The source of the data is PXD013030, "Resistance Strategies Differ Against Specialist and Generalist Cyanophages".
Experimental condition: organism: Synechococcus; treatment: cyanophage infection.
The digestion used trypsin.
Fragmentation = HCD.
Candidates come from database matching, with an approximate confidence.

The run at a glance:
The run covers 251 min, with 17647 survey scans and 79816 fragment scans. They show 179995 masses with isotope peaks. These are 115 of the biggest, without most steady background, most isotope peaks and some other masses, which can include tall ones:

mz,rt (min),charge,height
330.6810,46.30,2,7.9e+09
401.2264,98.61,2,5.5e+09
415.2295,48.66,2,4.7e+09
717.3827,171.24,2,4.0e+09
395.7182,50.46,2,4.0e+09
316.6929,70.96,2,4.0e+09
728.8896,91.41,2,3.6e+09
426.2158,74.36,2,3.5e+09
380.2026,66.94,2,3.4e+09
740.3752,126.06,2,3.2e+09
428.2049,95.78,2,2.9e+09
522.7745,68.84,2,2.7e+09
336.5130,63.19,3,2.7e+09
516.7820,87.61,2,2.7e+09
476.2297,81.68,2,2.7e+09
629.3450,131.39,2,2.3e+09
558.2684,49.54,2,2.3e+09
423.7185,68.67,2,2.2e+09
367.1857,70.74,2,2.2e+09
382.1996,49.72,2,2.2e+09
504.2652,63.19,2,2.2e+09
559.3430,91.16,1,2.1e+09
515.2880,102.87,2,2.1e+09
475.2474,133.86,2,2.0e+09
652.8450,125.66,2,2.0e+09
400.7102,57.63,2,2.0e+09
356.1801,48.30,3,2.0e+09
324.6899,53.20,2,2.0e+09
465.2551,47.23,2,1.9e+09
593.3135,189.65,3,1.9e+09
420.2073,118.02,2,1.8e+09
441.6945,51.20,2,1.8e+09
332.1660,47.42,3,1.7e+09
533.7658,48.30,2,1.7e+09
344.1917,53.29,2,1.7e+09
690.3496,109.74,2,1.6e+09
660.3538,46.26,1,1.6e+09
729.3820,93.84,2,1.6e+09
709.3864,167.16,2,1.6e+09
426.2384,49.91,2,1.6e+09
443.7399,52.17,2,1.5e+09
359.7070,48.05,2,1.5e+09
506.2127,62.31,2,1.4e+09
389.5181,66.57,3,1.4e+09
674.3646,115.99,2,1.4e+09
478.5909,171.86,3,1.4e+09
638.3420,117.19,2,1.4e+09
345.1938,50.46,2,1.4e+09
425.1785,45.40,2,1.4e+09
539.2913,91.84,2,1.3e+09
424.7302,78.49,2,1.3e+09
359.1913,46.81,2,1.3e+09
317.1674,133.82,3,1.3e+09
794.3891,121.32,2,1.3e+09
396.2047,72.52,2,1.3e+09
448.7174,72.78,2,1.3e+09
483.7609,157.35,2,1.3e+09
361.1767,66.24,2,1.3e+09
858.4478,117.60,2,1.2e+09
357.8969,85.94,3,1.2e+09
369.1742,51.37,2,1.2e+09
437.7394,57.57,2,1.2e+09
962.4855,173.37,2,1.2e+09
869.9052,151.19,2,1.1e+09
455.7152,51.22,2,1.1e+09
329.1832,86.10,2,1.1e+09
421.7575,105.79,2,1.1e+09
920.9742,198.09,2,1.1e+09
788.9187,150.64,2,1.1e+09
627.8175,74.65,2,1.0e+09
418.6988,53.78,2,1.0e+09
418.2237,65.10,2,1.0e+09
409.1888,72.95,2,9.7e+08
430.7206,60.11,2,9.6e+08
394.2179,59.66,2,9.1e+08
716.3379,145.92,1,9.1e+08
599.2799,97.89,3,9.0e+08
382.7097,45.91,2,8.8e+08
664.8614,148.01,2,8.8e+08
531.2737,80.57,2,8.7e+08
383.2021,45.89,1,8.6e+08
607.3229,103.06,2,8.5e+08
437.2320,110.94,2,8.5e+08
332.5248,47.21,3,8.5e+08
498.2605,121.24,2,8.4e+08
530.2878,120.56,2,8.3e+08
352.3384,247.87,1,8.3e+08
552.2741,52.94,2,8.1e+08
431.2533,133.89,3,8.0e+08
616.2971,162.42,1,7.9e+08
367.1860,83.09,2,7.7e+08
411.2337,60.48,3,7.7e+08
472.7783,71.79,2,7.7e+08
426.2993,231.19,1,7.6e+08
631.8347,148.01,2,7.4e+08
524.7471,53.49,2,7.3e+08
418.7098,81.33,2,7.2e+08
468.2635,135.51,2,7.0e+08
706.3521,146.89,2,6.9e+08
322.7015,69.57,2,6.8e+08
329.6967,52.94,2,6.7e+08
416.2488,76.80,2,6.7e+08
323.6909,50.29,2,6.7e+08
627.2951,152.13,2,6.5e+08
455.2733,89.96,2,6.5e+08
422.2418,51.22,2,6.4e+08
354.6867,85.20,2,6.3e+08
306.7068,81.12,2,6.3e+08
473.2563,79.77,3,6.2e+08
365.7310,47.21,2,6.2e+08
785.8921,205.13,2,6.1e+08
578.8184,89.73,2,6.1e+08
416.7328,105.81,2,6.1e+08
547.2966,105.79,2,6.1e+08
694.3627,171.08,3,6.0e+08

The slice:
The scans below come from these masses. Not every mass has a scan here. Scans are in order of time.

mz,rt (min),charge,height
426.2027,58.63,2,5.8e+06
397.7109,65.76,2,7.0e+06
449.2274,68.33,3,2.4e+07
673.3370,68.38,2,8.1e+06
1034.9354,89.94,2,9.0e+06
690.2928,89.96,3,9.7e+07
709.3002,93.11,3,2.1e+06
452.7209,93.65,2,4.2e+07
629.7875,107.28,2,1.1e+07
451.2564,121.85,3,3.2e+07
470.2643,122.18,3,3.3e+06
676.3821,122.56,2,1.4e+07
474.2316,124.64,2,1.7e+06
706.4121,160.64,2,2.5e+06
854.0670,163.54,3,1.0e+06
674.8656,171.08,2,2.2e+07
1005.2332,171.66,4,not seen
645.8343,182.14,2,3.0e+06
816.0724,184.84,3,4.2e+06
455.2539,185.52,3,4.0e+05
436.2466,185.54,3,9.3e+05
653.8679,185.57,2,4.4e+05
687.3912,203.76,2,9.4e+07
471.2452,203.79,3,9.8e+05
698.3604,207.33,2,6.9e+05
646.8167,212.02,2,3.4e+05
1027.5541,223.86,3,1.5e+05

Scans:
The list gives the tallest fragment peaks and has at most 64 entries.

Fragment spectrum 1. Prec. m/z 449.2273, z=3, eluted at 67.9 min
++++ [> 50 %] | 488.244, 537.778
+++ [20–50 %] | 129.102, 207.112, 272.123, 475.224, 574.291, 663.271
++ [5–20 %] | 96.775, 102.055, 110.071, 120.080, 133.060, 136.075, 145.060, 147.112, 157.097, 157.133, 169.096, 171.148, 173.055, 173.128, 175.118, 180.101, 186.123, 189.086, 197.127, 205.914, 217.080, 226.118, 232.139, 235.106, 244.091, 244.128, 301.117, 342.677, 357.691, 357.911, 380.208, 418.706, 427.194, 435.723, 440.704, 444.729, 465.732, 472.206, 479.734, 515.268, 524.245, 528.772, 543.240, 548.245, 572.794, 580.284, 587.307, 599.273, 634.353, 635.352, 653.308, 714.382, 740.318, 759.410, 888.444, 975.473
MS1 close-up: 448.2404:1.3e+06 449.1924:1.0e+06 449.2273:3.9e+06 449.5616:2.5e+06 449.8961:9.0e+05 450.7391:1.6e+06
Likeliest peptide: DGVVSEK[+57.0215]VNEGR (0.90)
Fragment assignments: imm. E (102.055) | int GV-CO (129.102) | a2 (145.060) | int GV (157.097) | b2 (173.055) | y1 (175.118) | int SE-CO (189.086) | int SE (217.080) | y2 (232.139) | int NE (244.091) | a3 (244.128) | b3 (272.123) | y6++ (380.208) | y7-H2O++ (435.723) | y7++ (444.729) | y4 (475.224) | y8-NH3++ (479.734) | y8++ (488.244) | y9-H2O++ (528.772) | y9++ (537.778) | y5 (574.291) | y10++ (587.307) | y6 (759.410) | y7 (888.444) | y8 (975.473)

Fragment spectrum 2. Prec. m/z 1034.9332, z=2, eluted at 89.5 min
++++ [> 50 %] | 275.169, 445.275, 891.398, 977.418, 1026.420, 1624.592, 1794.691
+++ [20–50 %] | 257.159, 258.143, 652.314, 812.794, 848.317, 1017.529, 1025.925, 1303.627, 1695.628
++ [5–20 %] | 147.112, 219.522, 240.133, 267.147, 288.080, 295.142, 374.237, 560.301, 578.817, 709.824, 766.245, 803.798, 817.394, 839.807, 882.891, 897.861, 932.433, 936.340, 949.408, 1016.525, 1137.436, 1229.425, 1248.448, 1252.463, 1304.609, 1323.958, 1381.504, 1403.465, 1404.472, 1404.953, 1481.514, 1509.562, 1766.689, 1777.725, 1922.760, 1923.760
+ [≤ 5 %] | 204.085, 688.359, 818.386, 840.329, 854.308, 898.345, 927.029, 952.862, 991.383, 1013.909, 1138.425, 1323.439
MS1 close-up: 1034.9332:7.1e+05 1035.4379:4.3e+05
Likeliest peptide: DGDFSEDQSRDEQDAVQK (0.99)
Fragment assignments: y1 (147.112) | y2-H2O (257.159) | y2-NH3 (258.143) | y2 (275.169) | b3 (288.080) | y3 (374.237) | y4 (445.275) | y5 (560.301) | y11++ (652.314) | y6 (688.359) | y12++ (709.824) | b7 (766.245) | b14-H2O++ (803.798) | b14++ (812.794) | y7 (817.394) | b15-NH3++ (839.807) | b15++ (848.317) | y15++ (891.398) | y8 (932.433) | y17++ (977.418) | precursor-H2O++ (1025.925) | precursor-NH3++ (1026.420) | b10 (1137.436) | b11 (1252.463) | y11 (1303.627) | b12 (1381.504) | b13 (1509.562) | b14 (1624.592) | b15 (1695.628) | a16 (1766.689) | b16 (1794.691) | b17 (1922.760) | b17 isotope (1923.760)

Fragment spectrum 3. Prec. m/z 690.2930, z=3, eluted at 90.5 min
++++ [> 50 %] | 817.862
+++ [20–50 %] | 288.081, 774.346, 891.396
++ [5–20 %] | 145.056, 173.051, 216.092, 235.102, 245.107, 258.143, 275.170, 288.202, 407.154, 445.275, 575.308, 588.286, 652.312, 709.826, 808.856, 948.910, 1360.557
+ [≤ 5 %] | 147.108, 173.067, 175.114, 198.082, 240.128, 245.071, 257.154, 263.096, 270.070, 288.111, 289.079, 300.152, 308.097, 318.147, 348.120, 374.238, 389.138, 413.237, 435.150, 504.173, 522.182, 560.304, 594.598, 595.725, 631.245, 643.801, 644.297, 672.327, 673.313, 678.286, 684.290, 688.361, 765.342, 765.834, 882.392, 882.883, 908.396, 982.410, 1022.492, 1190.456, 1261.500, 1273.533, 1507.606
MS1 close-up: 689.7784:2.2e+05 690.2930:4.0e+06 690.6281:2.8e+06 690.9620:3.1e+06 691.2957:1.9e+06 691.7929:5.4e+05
Same neutral mass as scan 2, in a different charge state. Recurring here: that scan's y2, y3, y4, y5, y6, y11++, y12++ and y15++.
Likeliest peptide: DGDFSEDQSRDEQDAVQK (0.99)
Fragment assignments: y2-NH3 (258.143) | b3-H2O (270.070) | y2 (275.170) | b3 (288.081) | y3 (374.238) | a4 (407.154) | b4 (435.150) | y4 (445.275) | b5-H2O (504.173) | b5 (522.182) | y5 (560.304) | y10++ (588.286) | y15+++ (594.598) | y11-NH3++ (643.801) | y11-NH3++ isotope (644.297) | y11++ (652.312) | precursor-H2O+++ (684.290) | y6 (688.361) | y12++ (709.826) | y13-H2O++ (765.342) | y13-NH3++ (765.834) | y13++ (774.346) | y14-H2O++ (808.856) | y14++ (817.862) | y15-H2O++ (882.392) | y15-NH3++ (882.883) | y15++ (891.396) | y16++ (948.910)

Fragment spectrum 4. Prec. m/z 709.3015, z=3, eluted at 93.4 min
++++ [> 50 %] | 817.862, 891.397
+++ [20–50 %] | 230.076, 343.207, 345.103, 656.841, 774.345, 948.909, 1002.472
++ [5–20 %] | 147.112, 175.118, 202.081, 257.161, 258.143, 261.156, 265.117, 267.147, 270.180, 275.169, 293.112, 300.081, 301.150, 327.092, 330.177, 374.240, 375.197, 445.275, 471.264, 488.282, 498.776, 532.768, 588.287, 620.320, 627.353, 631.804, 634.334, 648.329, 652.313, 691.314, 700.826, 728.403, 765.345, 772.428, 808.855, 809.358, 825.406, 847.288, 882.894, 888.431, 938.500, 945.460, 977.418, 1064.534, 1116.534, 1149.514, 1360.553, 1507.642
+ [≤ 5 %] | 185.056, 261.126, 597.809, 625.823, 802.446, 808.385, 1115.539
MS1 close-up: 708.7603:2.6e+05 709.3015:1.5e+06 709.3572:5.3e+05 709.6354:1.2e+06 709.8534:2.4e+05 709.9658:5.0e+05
Compared with scan 3, the neutral mass is about 57.03 Da heavier. The peaks in common include scan 3's y3, y4, y10++, y11++, y13++, y14++, y15++ and y16++. Moved by the same mass: that scan's b3 to 345.103.
Likeliest peptide: [+57.0215]-DGDFSEDQSRDEQDAVQK (0.60); alternatively D[+57.0215]GDFSEDQSRDEQDAVQK (0.25)
Positional isomers that this scan does not fully resolve.
Fragment assignments for the leading candidate: y1 (147.112) | a2 (202.081) | b2 (230.076) | y2-H2O (257.161) | y2-NH3 (258.143) | y2 (275.169) | b3-H2O (327.092) | b3 (345.103) | y3 (374.240) | y4 (445.275) | y10++ (588.287) | y11++ (652.313) | y12-H2O++ (700.826) | y13-H2O++ (765.345) | y13++ (774.345) | y14-H2O++ (808.855) | y14-H2O++ isotope (809.358) | y14++ (817.862) | y15++ (891.397) | y16++ (948.909) | y17++ (977.418)

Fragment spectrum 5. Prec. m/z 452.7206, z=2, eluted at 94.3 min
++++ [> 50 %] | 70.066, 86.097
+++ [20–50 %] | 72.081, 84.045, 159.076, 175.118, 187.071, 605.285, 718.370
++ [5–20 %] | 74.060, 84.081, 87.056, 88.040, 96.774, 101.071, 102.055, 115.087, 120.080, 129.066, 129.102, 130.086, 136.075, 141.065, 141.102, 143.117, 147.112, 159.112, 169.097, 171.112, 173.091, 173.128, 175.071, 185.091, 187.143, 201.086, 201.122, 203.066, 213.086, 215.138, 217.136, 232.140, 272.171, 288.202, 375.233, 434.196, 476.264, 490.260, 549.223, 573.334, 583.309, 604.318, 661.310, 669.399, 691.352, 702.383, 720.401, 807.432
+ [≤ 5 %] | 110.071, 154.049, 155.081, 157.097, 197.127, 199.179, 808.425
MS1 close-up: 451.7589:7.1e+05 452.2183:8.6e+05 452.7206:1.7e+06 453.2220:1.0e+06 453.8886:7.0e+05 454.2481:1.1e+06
Likeliest peptide: DPSQLMGR picked at isotope +1 (0.75)
Fragment assignments: imm. P (70.066) | imm. Q-NH3 (84.045) | imm. L/I (86.097) | a1 (88.040) | imm. Q (101.071) | y1 (175.118) | a2 (185.091) | b2 (213.086) | y2 (232.140) | y4 (476.264) | y5 (604.318) | y6 (691.352)

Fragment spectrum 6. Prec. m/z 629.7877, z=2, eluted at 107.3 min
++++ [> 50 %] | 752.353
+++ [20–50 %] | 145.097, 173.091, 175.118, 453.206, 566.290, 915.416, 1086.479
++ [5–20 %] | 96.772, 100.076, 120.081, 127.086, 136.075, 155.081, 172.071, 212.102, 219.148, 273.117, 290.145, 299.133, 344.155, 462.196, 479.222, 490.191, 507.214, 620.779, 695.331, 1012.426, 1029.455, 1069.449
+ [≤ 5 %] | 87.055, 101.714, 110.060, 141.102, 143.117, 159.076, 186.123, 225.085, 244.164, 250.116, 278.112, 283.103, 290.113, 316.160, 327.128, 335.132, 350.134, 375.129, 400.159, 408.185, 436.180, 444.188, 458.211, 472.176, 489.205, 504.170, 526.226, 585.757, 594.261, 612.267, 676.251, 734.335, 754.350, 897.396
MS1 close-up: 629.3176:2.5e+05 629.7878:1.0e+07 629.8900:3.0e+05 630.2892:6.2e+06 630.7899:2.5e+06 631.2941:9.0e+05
Likeliest peptide: ATGNYGEIYDR (0.99)
Fragment assignments: imm. N (87.055) | imm. Y (136.075) | a2 (145.097) | b2-H2O (155.081) | int TG (159.076) | int GN (172.071) | b2 (173.091) | y1 (175.118) | b3-H2O (212.102) | int NY-CO (250.116) | y2-NH3 (273.117) | int NY (278.112) | y2 (290.145) | a4 (316.160) | b4-NH3 (327.128) | int GNY (335.132) | b4 (344.155) | int YGE (350.134) | y3-NH3 (436.180) | y3 (453.206) | y7++ (458.211) | a5 (479.222) | b5-H2O (489.205) | b5-NH3 (490.191) | b5 (507.214) | y4 (566.290) | y10-NH3++ (585.757) | y10++ (594.261) | precursor-H2O++ (620.779) | b7-NH3 (676.251) | y5 (695.331) | y6-H2O (734.335) | y6 (752.353) | y7-H2O (897.396) | y7 (915.416) | y8-NH3 (1012.426) | y8 (1029.455) | y9-NH3 (1069.449) | y9 (1086.479)

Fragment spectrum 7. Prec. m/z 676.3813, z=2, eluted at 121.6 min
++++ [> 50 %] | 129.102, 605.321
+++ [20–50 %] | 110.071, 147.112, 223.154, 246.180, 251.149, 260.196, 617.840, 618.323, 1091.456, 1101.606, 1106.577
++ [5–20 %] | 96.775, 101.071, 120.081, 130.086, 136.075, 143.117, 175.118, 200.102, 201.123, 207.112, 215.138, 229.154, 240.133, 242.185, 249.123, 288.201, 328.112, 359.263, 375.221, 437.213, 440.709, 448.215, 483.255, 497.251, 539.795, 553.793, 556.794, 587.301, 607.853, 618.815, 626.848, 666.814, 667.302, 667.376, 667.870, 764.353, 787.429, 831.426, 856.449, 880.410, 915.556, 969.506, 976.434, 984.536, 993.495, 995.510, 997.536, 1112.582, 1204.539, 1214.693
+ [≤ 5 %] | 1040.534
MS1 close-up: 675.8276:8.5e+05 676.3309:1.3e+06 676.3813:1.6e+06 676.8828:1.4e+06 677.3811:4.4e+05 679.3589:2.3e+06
Likeliest peptide: HLADKEADILKV (0.99)
Fragment assignments: imm. H (110.071) | a2 (223.154) | y2-NH3 (229.154) | y2 (246.180) | b2 (251.149) | y3 (359.263) | b4 (437.213) | b8++ (440.709) | b9++ (497.251) | b10++ (553.793) | y11++ (607.853) | b11++ (617.840) | precursor-H2O++ (667.376) | precursor-NH3++ (667.870) | b8 (880.410) | b9 (993.495) | y10 (1101.606) | b10 (1106.577) | y11 (1214.693)

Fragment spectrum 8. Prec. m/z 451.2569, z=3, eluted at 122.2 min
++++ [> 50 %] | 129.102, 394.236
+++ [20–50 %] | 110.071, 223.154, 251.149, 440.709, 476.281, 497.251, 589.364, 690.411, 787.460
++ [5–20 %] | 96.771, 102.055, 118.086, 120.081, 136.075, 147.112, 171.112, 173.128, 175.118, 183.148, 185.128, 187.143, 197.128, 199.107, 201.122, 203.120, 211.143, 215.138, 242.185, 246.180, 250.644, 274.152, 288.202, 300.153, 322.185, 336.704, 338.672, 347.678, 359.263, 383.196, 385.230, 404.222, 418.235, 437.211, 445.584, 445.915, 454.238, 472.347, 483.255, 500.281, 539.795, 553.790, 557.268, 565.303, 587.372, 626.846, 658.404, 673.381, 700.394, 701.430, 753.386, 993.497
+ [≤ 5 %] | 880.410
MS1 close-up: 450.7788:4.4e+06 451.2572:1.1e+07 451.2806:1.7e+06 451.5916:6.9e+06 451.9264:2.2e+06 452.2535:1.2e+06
Same neutral mass as scan 7, in a different charge state. Shared peaks include that scan's b4, b8, b8++, b9, b9++, b10++, y2 and y3.
Likeliest peptide: HLADKEADILKV (0.99)
Fragment assignments: imm. E (102.055) | imm. H (110.071) | y1 (118.086) | int LA (185.128) | a2 (223.154) | int LK (242.185) | y2 (246.180) | b2 (251.149) | b5-H2O++ (274.152) | int LAD (300.153) | b3 (322.185) | b6-H2O++ (338.672) | b6++ (347.678) | y3 (359.263) | b7++ (383.196) | b4 (437.211) | b8++ (440.709) | precursor-NH3+++ (445.584) | precursor-NH3+++ isotope (445.915) | y4 (472.347) | b9++ (497.251) | b10++ (553.790) | b5 (565.303) | y5 (587.372) | y6 (658.404) | b8 (880.410) | b9 (993.497)
Apparently also in the isolation window: LPTLTTVR, 2+, precursor 450.78. Ions: y1 (175.118) | b2 (211.143) | y4 (476.281) | y5 (589.364) | y6 (690.411) | y7 (787.460)

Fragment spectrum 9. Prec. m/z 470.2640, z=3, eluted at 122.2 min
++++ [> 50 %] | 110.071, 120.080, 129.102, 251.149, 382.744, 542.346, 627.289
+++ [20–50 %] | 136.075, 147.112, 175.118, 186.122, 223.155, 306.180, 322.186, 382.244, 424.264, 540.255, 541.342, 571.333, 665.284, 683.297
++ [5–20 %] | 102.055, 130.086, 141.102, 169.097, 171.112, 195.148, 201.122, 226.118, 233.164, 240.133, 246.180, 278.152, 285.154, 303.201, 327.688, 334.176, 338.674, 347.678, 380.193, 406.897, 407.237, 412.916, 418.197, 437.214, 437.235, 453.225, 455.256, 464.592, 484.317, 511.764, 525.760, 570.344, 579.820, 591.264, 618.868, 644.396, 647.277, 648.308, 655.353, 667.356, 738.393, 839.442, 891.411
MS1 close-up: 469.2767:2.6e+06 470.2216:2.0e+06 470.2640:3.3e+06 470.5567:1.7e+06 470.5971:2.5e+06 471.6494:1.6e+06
Likeliest peptide: HLADKEADILK[+57.0215]V (0.45); alternatively HLADKEAD[+57.0215]ILKV (0.25)
Positional isomers that this scan does not fully resolve.
Fragment assignments for the leading candidate: imm. E (102.055) | imm. H (110.071) | a2 (223.155) | b2 (251.149) | y2 (303.201) | b3 (322.186) | b6-H2O++ (338.674) | b6++ (347.678) | b4 (437.214) | precursor-NH3+++ (464.592) | y10++ (579.820) | y5 (644.396)

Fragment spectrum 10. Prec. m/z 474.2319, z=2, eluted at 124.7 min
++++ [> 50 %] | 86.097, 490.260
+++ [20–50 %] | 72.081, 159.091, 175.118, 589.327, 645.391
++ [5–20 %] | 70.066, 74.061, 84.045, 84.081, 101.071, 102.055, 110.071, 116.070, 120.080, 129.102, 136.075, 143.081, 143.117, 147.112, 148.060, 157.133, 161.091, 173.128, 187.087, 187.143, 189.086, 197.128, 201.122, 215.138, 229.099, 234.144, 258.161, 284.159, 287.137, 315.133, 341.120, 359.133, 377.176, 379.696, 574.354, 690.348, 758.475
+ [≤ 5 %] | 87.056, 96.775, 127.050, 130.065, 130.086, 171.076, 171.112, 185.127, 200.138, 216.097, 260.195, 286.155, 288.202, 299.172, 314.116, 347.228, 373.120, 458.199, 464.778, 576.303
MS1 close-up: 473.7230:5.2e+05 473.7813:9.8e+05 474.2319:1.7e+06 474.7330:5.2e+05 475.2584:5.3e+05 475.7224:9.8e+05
Likeliest peptide: GDWVISDR (0.98)
Fragment assignments: imm. V (72.081) | imm. L/I (86.097) | imm. W (159.091) | int IS-CO (173.128) | y1 (175.118) | int IS (201.122) | int WV-CO (258.161) | int WV (286.155) | b3-H2O (341.120) | b3 (359.133) | y3 (377.176) | y6-NH3++ (379.696) | b4 (458.199) | y4 (490.260) | y5 (589.327)

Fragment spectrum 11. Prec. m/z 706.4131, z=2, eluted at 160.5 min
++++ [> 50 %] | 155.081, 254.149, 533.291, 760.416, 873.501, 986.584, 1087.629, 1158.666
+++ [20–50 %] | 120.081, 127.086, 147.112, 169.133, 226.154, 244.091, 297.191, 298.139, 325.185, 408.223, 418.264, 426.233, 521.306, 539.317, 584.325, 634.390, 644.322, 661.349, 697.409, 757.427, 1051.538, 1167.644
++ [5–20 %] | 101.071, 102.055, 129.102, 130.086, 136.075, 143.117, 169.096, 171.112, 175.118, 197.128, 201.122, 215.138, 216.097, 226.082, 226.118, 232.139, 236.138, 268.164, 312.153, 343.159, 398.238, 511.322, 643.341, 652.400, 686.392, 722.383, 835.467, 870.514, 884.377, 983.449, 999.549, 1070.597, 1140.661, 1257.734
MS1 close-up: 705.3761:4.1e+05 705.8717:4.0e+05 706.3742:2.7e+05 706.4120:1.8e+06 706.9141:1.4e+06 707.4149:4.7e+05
Likeliest peptide: GPVATLLVQN[+0.9840]GTLK (0.99)
Fragment assignments: imm. Q (101.071) | a2 (127.086) | y1-H2O (129.102) | y1-NH3 (130.086) | int VA-CO (143.117) | y1 (147.112) | b2 (155.081) | int PV-CO (169.133) | int VA (171.112) | int PV (197.128) | int TL (215.138) | int QN[+0.9840]-CO (216.097) | a3 (226.154) | b3-H2O (236.138) | int QN[+0.9840] (244.091) | b3 (254.149) | int PVA (268.164) | a4 (297.191) | b4 (325.185) | int VQN[+0.9840] (343.159) | a5 (398.238) | b5-H2O (408.223) | y4 (418.264) | b5 (426.233) | a6 (511.322) | b6-H2O (521.306) | y5 (533.291) | b6 (539.317) | b7-H2O (634.390) | y6-H2O (643.341) | y6-NH3 (644.322) | b7 (652.400) | y6 (661.349) | precursor-H2O++ (697.409) | y7 (760.416) | y8 (873.501) | y9 (986.584) | y10-NH3 (1070.597) | y10 (1087.629) | y11-H2O (1140.661) | y11 (1158.666) | y12 (1257.734)

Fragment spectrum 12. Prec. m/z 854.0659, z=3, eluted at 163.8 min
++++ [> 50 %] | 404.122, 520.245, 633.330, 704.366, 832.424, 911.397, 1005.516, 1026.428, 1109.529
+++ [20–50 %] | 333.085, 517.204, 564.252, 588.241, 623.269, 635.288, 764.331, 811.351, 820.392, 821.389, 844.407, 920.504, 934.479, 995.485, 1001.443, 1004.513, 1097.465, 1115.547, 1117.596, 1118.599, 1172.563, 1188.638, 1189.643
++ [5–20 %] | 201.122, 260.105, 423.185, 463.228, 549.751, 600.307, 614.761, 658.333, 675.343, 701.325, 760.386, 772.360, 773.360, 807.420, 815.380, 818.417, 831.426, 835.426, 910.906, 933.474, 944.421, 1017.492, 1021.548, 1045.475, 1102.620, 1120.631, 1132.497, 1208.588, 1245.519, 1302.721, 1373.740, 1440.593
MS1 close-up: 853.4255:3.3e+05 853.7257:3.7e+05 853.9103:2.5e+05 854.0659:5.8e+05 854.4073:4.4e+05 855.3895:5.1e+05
Likeliest peptide: GMALPHTVITVNNDADFEAC[+57.0215]QTR (0.99)
Fragment assignments: b3 (260.105) | y4 (564.252) | y5 (635.288) | y6 (764.331) | b8 (807.420) | y7 (911.397) | b9 (920.504) | b10 (1021.548) | y8 (1026.428) | y9 (1097.465) | b11-H2O (1102.620) | b11 (1120.631) | y12 (1440.593)

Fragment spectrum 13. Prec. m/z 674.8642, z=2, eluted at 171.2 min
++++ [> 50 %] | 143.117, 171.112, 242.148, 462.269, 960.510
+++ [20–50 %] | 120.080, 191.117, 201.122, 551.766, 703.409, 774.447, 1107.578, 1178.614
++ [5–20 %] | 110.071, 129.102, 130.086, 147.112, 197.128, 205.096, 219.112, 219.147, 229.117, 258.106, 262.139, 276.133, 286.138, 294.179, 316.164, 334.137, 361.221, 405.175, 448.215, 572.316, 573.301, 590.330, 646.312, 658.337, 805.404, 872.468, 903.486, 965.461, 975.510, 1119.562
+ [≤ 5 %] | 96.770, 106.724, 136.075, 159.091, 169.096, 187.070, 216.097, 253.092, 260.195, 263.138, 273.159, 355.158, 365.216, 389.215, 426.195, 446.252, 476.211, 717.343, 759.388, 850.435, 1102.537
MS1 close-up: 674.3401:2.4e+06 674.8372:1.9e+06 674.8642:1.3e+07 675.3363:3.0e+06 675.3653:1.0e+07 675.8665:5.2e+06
Likeliest peptide: AVAFGEALQPAFK (0.99)
Fragment assignments: imm. F (120.080) | y1-H2O (129.102) | y1-NH3 (130.086) | a2 (143.117) | y1 (147.112) | int PA (169.096) | b2 (171.112) | int GE (187.070) | int AF-CO (191.117) | int FG (205.096) | int AF (219.112) | b3 (242.148) | int GEA (258.106) | int AFG (276.133) | y2 (294.179) | int PAF (316.164) | int FGE (334.137) | a4 (361.221) | y3 (365.216) | b4 (389.215) | int AFGE (405.175) | y4 (462.269) | y5-NH3 (573.301) | y5 (590.330) | b7 (646.312) | y6 (703.409) | y7 (774.447) | y8 (903.486) | y9 (960.510) | y10 (1107.578) | y11 (1178.614)

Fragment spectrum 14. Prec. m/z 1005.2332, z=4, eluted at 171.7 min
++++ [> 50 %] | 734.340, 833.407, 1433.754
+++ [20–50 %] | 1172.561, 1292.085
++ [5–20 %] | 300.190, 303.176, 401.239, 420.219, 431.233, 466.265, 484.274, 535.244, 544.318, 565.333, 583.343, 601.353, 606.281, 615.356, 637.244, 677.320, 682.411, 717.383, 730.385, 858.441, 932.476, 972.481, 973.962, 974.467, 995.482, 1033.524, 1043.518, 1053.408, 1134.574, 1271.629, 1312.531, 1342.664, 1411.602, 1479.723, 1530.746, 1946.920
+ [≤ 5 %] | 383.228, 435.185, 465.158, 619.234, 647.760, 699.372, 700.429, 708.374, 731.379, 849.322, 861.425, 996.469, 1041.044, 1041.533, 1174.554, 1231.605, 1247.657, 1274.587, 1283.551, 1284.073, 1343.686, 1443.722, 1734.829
Likeliest peptide: DPELRVQVVDQRTAFDSDPDGFSTAVEANQDALQQR (0.90)
Fragment assignments: y2 (303.176) | y3 (431.233) | int TAFD (435.185) | int FDSD (465.158) | y4 (544.318) | y5 (615.356) | y6 (730.385) | y7 (858.441) | y8 (972.481) | y18++ (973.962) | y18++ isotope (974.467) | y9 (1043.518) | b10-NH3 (1134.574) | y10 (1172.561) | y11 (1271.629) | y24++ (1292.085) | y12 (1342.664) | y13 (1443.722) | y14 (1530.746) | y16 (1734.829) | y18 (1946.920)

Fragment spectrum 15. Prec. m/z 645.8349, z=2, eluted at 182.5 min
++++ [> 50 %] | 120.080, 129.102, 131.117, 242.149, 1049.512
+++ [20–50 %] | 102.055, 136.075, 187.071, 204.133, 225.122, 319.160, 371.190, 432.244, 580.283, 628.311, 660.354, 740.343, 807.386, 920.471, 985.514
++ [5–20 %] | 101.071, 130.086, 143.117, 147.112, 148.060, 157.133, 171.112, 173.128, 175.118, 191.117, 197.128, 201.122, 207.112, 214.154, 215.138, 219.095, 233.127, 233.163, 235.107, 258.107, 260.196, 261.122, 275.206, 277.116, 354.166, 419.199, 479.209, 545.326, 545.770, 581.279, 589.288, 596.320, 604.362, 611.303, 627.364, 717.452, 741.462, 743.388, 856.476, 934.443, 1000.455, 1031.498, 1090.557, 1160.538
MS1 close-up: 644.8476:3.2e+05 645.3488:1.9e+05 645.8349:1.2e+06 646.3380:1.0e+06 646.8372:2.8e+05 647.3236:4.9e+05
Likeliest peptide: LQELM[+15.9949]DLLDGK (0.99)
Fragment assignments: imm. Q (101.071) | imm. E (102.055) | y1-H2O (129.102) | y1-NH3 (130.086) | y1 (147.112) | y2 (204.133) | a2 (214.154) | b2-NH3 (225.122) | b2 (242.149) | int QE (258.107) | y3 (319.160) | b3-NH3 (354.166) | b3 (371.190) | y4 (432.244) | y5 (545.326) | y10-H2O++ (580.283) | y10++ (589.288) | y6 (660.354) | y7-CH4SO (743.388) | y7 (807.386) | y8-CH4SO (856.476) | y8 (920.471) | y9-CH4SO (985.514) | y9-H2O (1031.498) | y9 (1049.512) | y10-NH3 (1160.538)

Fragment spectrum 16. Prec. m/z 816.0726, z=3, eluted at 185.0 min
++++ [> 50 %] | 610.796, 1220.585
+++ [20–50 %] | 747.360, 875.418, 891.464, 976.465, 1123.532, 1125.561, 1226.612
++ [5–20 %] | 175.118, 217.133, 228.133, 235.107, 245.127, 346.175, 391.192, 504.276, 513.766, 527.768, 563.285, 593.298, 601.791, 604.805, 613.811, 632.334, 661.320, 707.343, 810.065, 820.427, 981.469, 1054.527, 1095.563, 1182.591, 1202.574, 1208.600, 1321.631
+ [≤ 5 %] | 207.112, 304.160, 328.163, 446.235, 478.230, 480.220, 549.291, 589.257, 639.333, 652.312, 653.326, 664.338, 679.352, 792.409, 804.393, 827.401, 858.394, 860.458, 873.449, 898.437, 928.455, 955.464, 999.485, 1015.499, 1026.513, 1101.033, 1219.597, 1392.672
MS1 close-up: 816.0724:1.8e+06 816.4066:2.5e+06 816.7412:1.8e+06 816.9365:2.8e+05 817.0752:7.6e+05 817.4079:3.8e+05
Likeliest peptide: VQN[+0.9840]GHGLIAYATPFTQDQLSER (0.90)
Fragment assignments: y1 (175.118) | int AY-CO (207.112) | int PF-CO (217.133) | b2 (228.133) | int AY (235.107) | int PF (245.127) | y2 (304.160) | int TPF-H2O (328.163) | int TPF (346.175) | y3 (391.192) | b9++ (446.235) | y8-NH3++ (480.220) | y4 (504.276) | b10++ (527.768) | b11++ (563.285) | int PFTQD (589.257) | y10-H2O++ (601.791) | b12-H2O++ (604.805) | y10++ (610.796) | b12++ (613.811) | y5 (632.334) | y11-H2O++ (652.312) | b13-H2O++ (653.326) | y11++ (661.320) | a7 (679.352) | b7 (707.343) | y6 (747.360) | precursor-H2O+++ (810.065) | b8 (820.427) | y7-NH3 (858.394) | b9-H2O (873.449) | y7 (875.418) | b9 (891.464) | y8 (976.465) | y18-NH3++ (1015.499) | b10 (1054.527) | y20-H2O++ (1101.033) | y9 (1123.532) | b11 (1125.561) | y10-H2O (1202.574) | b12-H2O (1208.600) | y10 (1220.585) | b12 (1226.612) | y11 (1321.631) | y12 (1392.672)

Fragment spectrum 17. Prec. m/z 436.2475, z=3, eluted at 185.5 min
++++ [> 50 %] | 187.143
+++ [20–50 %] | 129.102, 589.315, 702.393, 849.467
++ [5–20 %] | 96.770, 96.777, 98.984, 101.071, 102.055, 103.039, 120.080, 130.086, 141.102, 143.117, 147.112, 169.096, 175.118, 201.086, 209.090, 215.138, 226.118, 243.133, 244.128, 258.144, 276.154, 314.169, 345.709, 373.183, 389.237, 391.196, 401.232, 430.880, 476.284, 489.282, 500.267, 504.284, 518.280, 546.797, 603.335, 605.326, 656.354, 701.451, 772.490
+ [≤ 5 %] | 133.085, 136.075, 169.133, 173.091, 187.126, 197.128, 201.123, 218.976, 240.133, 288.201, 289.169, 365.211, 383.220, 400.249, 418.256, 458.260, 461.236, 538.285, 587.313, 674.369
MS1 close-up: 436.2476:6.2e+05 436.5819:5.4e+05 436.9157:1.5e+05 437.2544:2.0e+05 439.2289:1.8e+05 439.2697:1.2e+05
Likeliest peptide: TLDKFIAELEK (0.99)
Fragment assignments: imm. E (102.055) | imm. F (120.080) | y1-H2O (129.102) | y1-NH3 (130.086) | y1 (147.112) | int AE-CO (173.091) | a2 (187.143) | b2-H2O (197.128) | int AE (201.086) | b2 (215.138) | int EL (243.133) | int DK (244.128) | y2-H2O (258.144) | y2 (276.154) | int IAE (314.169) | y3 (389.237) | int DKF (391.196) | b4 (458.260) | int FIAE (461.236) | y8++ (489.282) | y4-H2O (500.267) | y4 (518.280) | y9-NH3++ (538.285) | y9++ (546.797) | b5-H2O (587.313) | y5 (589.315) | y10++ (603.335) | b5 (605.326) | y6 (702.393) | y7 (849.467)

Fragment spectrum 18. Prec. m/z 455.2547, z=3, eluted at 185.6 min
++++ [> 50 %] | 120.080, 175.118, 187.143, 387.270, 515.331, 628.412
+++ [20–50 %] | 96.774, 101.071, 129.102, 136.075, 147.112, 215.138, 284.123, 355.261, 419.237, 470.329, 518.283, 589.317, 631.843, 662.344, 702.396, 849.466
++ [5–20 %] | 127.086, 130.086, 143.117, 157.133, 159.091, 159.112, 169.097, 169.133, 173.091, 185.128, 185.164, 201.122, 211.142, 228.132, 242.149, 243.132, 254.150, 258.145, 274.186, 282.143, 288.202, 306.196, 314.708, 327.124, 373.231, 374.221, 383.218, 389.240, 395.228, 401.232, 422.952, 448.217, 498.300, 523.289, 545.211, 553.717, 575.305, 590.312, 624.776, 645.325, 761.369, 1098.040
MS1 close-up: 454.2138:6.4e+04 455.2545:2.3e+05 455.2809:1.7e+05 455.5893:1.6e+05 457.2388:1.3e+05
Relative to scan 17, this peptide measures about 57.02 Da heavier. Shared peaks include scan 17's b2, y1, y3, y4, y5, y6 and y7. Moved by the same mass, divided by the ion's charge: that scan's b5 to 662.344, y9++ to 575.305, y10++ to 631.843.
Likeliest peptide: TLDK[+57.0215]FIAELEK (0.60); alternatively TLD[+57.0215]KFIAELEK (0.15)
Positional isomers that this scan does not fully resolve.
Fragment assignments for the leading candidate: imm. F (120.080) | y1-H2O (129.102) | y1-NH3 (130.086) | y1 (147.112) | a2 (187.143) | b2 (215.138) | b4++ (258.145) | y3 (389.240) | int DK[+57.0215]F (448.217) | y4 (518.283) | y9++ (575.305) | y5 (589.317) | y10++ (631.843) | b5-NH3 (645.325) | b5 (662.344) | y6 (702.396) | y7 (849.466)

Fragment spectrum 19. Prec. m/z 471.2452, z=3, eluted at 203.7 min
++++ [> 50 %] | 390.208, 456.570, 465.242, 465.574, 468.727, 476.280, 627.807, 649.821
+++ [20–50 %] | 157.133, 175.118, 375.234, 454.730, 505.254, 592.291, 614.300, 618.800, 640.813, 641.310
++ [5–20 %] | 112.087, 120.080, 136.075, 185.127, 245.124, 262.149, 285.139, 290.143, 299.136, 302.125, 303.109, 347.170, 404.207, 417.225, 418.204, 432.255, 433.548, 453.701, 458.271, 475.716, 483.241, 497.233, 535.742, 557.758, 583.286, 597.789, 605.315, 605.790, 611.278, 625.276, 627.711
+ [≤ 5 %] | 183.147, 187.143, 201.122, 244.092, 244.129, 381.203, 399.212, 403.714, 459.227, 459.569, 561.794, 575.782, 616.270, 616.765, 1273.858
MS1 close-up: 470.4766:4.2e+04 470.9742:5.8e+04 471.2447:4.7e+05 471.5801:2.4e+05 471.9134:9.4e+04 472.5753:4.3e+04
Likeliest peptide: IALFNPIETISR with a calcium ion in place of two protons (+37.947 Da) (unlocalised) (0.90)
Fragment assignments: imm. R-NH3 (112.087) | imm. F (120.080) | a2 (157.133) | y1 (175.118) | b2 (185.127) | int IS (201.122) | y2-NH3 (245.124) | y2 (262.149) | y3 (375.234) | y7-H2O++ (418.204) | y11+++ (433.548) | y4-H2O (458.271) | precursor-H2O+++ (465.242) | precursor-H2O+++ isotope (465.574) | y8-NH3++ (475.716) | y4 (476.280) | y9++ (557.758) | y10-NH3++ (605.790) | y10++ (614.300) | y11-H2O++ (640.813) | y11-NH3++ (641.310) | y11++ (649.821)

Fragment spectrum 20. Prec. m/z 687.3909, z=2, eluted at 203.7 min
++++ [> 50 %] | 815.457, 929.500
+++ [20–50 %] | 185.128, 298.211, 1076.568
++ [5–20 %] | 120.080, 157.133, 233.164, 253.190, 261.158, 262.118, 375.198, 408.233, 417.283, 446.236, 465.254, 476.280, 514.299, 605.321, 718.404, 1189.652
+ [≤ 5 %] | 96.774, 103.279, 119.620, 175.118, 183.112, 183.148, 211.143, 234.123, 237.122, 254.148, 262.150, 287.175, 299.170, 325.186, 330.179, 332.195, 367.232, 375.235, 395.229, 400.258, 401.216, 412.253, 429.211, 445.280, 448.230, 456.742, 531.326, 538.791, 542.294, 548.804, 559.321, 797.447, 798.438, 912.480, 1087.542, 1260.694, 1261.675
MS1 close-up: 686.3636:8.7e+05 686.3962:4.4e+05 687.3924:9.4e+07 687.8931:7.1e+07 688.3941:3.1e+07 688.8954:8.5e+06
Relative to scan 19, this peptide measures about 37.95 Da lighter. Shared peaks include that scan's b2, y1, y2, y3 and y4. Shifted by that mass, divided by the ion's charge: scan 19's y9++ to 538.791.
Likeliest peptide: IALFNPIETISR (0.99)
Fragment assignments: imm. F (120.080) | a2 (157.133) | y1 (175.118) | int PI-CO (183.148) | b2 (185.128) | int PI (211.143) | int LF-CO (233.164) | int FN-CO (234.123) | int LF (261.158) | int FN (262.118) | y2 (262.150) | b3 (298.211) | int NPI (325.186) | int ALF (332.195) | int LFN (375.198) | y3 (375.235) | y7++ (408.233) | a4 (417.283) | b4 (445.280) | int ALFN (446.236) | y8-NH3++ (456.742) | y8++ (465.254) | y4 (476.280) | a5 (531.326) | y9++ (538.791) | b5-NH3 (542.294) | b5 (559.321) | y5 (605.321) | y6 (718.404) | y7-H2O (797.447) | y7-NH3 (798.438) | y7 (815.457) | y8-NH3 (912.480) | y8 (929.500) | y9 (1076.568) | y10 (1189.652) | y11 (1260.694)

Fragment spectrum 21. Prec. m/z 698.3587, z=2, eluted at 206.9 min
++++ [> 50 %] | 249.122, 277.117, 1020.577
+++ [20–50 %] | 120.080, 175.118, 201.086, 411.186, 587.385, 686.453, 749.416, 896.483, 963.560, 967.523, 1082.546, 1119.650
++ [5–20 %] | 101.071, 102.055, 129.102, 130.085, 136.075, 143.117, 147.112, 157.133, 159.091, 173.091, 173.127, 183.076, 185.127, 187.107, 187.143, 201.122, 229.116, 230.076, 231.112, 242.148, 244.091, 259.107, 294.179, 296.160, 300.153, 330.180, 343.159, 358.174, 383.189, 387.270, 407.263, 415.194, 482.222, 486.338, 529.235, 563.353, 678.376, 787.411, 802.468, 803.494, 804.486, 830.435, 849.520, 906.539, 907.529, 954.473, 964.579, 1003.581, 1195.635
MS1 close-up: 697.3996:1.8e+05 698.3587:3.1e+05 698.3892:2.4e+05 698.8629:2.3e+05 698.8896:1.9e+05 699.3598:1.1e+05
Likeliest peptide: EALDAFADGVIFK (0.99)
Fragment assignments: a1 (102.055) | imm. F (120.080) | y1-H2O (129.102) | y1-NH3 (130.085) | y1 (147.112) | a2 (173.091) | b2-H2O (183.076) | b2 (201.086) | int ADG (244.091) | y2 (294.179) | b3-H2O (296.160) | int ALD (300.153) | int ADGV (343.159) | y3 (407.263) | b4-H2O (411.186) | b5-H2O (482.222) | y5 (563.353) | y6 (678.376) | y7 (749.416) | y8 (896.483) | y9 (967.523) | y10 (1082.546) | y11 (1195.635)
Apparently also in the isolation window: EFVGGGYVTVLVR, 2+, precursor 698.38. Ions: y1 (175.118) | b2 (277.117) | y3 (387.270) | y4 (486.338) | y5 (587.385) | y6 (686.453) | y7 (849.520) | y8 (906.539) | y9 (963.560) | y10 (1020.577) | y11 (1119.650)

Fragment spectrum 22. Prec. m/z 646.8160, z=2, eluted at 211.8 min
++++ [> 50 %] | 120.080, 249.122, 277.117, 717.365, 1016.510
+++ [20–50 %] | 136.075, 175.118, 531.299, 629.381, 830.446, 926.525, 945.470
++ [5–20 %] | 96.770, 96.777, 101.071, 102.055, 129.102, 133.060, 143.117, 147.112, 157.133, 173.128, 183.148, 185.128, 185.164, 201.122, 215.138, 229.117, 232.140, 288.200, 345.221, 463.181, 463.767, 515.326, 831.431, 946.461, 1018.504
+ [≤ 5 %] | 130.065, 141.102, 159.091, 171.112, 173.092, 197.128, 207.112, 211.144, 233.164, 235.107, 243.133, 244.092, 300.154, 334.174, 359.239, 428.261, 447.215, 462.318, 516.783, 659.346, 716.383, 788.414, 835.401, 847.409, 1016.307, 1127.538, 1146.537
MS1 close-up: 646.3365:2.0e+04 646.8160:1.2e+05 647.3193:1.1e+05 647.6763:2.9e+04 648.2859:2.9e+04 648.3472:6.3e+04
Likeliest peptide: FEADLADWLGR (0.99)
Fragment assignments: imm. E (102.055) | imm. F (120.080) | int LG-CO (143.117) | int LA-CO (157.133) | imm. W (159.091) | int LG (171.112) | y1 (175.118) | int LA (185.128) | int DL-CO (201.122) | int DL (229.117) | y2 (232.140) | a2 (249.122) | b2 (277.117) | int ADL (300.154) | y3 (345.221) | b4 (463.181) | y4 (531.299) | y6 (717.365) | y7 (830.446) | y8 (945.470) | y9 (1016.510) | y10-H2O (1127.538)

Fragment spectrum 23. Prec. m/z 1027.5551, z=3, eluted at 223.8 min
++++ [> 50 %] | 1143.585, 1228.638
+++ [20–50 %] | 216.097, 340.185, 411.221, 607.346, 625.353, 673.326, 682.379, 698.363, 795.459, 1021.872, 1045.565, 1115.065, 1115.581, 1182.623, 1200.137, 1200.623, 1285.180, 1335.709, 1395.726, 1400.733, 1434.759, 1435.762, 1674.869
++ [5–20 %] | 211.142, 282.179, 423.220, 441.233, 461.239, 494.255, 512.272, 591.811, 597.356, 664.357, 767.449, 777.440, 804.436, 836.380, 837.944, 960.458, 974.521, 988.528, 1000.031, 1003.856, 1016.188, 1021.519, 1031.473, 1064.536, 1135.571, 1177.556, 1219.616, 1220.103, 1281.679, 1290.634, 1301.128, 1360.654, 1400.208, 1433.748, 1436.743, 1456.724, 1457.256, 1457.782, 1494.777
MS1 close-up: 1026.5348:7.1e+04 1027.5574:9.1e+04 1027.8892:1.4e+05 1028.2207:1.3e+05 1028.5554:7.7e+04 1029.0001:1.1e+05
Likeliest peptide: APLETLGLGTEYDILVNVHGGGLTGQSGAIK (0.90)
Fragment assignments: int PL (211.142) | int QS (216.097) | b3 (282.179) | int PLE (340.185) | b4 (411.221) | int PLET (441.233) | b5-H2O (494.255) | b5 (512.272) | y13++ (591.811) | a6 (597.356) | b6-H2O (607.346) | b6 (625.353) | b7-H2O (664.357) | b7 (682.379) | y15++ (698.363) | b8-H2O (777.440) | b8 (795.459) | y17++ (804.436) | y11 (988.528) | y20++ (1000.031) | y30+++ (1003.856) | precursor-H2O+++ (1021.519) | precursor-NH3+++ (1021.872) | y12 (1045.565) | y21++ (1064.536) | y22++ (1115.065) | y23++ (1143.585) | y13 (1182.623) | y24++ (1200.137) | y25-H2O++ (1219.616) | y25-NH3++ (1220.103) | y25++ (1228.638) | y14 (1281.679) | y26++ (1285.180) | y27++ (1335.709) | b13 (1360.654) | y15 (1395.726) | y28++ (1400.208) | y16 (1494.777)

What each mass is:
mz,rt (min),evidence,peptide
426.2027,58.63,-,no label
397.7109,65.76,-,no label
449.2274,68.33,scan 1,DGVVSEK[+57.0215]VNEGR
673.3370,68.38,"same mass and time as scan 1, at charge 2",DGVVSEK[+57.0215]VNEGR
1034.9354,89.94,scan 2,DGDFSEDQSRDEQDAVQK
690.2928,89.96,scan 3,DGDFSEDQSRDEQDAVQK
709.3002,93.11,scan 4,[+57.0215]-DGDFSEDQSRDEQDAVQK (site uncertain)
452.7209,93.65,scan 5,DPSQLMGR picked at isotope +1 (uncertain)
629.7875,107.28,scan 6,ATGNYGEIYDR
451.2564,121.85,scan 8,HLADKEADILKV
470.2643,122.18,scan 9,HLADKEADILK[+57.0215]V (only a guess)
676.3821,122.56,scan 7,HLADKEADILKV
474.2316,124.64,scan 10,GDWVISDR
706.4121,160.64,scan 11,GPVATLLVQN[+0.9840]GTLK
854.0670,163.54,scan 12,GMALPHTVITVNNDADFEAC[+57.0215]QTR
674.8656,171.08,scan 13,AVAFGEALQPAFK
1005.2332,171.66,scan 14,DPELRVQVVDQRTAFDSDPDGFSTAVEANQDALQQR
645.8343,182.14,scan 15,LQELM[+15.9949]DLLDGK
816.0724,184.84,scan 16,VQN[+0.9840]GHGLIAYATPFTQDQLSER
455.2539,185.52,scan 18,TLDK[+57.0215]FIAELEK (uncertain)
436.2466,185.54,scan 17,TLDKFIAELEK
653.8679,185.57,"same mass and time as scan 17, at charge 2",TLDKFIAELEK
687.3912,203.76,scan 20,IALFNPIETISR
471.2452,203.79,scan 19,"IALFNPIETISR and a calcium ion in place of two protons (+37.947 Da), position not fixed by the fragments"
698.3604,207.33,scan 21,EALDAFADGVIFK
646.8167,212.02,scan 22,FEADLADWLGR
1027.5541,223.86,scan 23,APLETLGLGTEYDILVNVHGGGLTGQSGAIK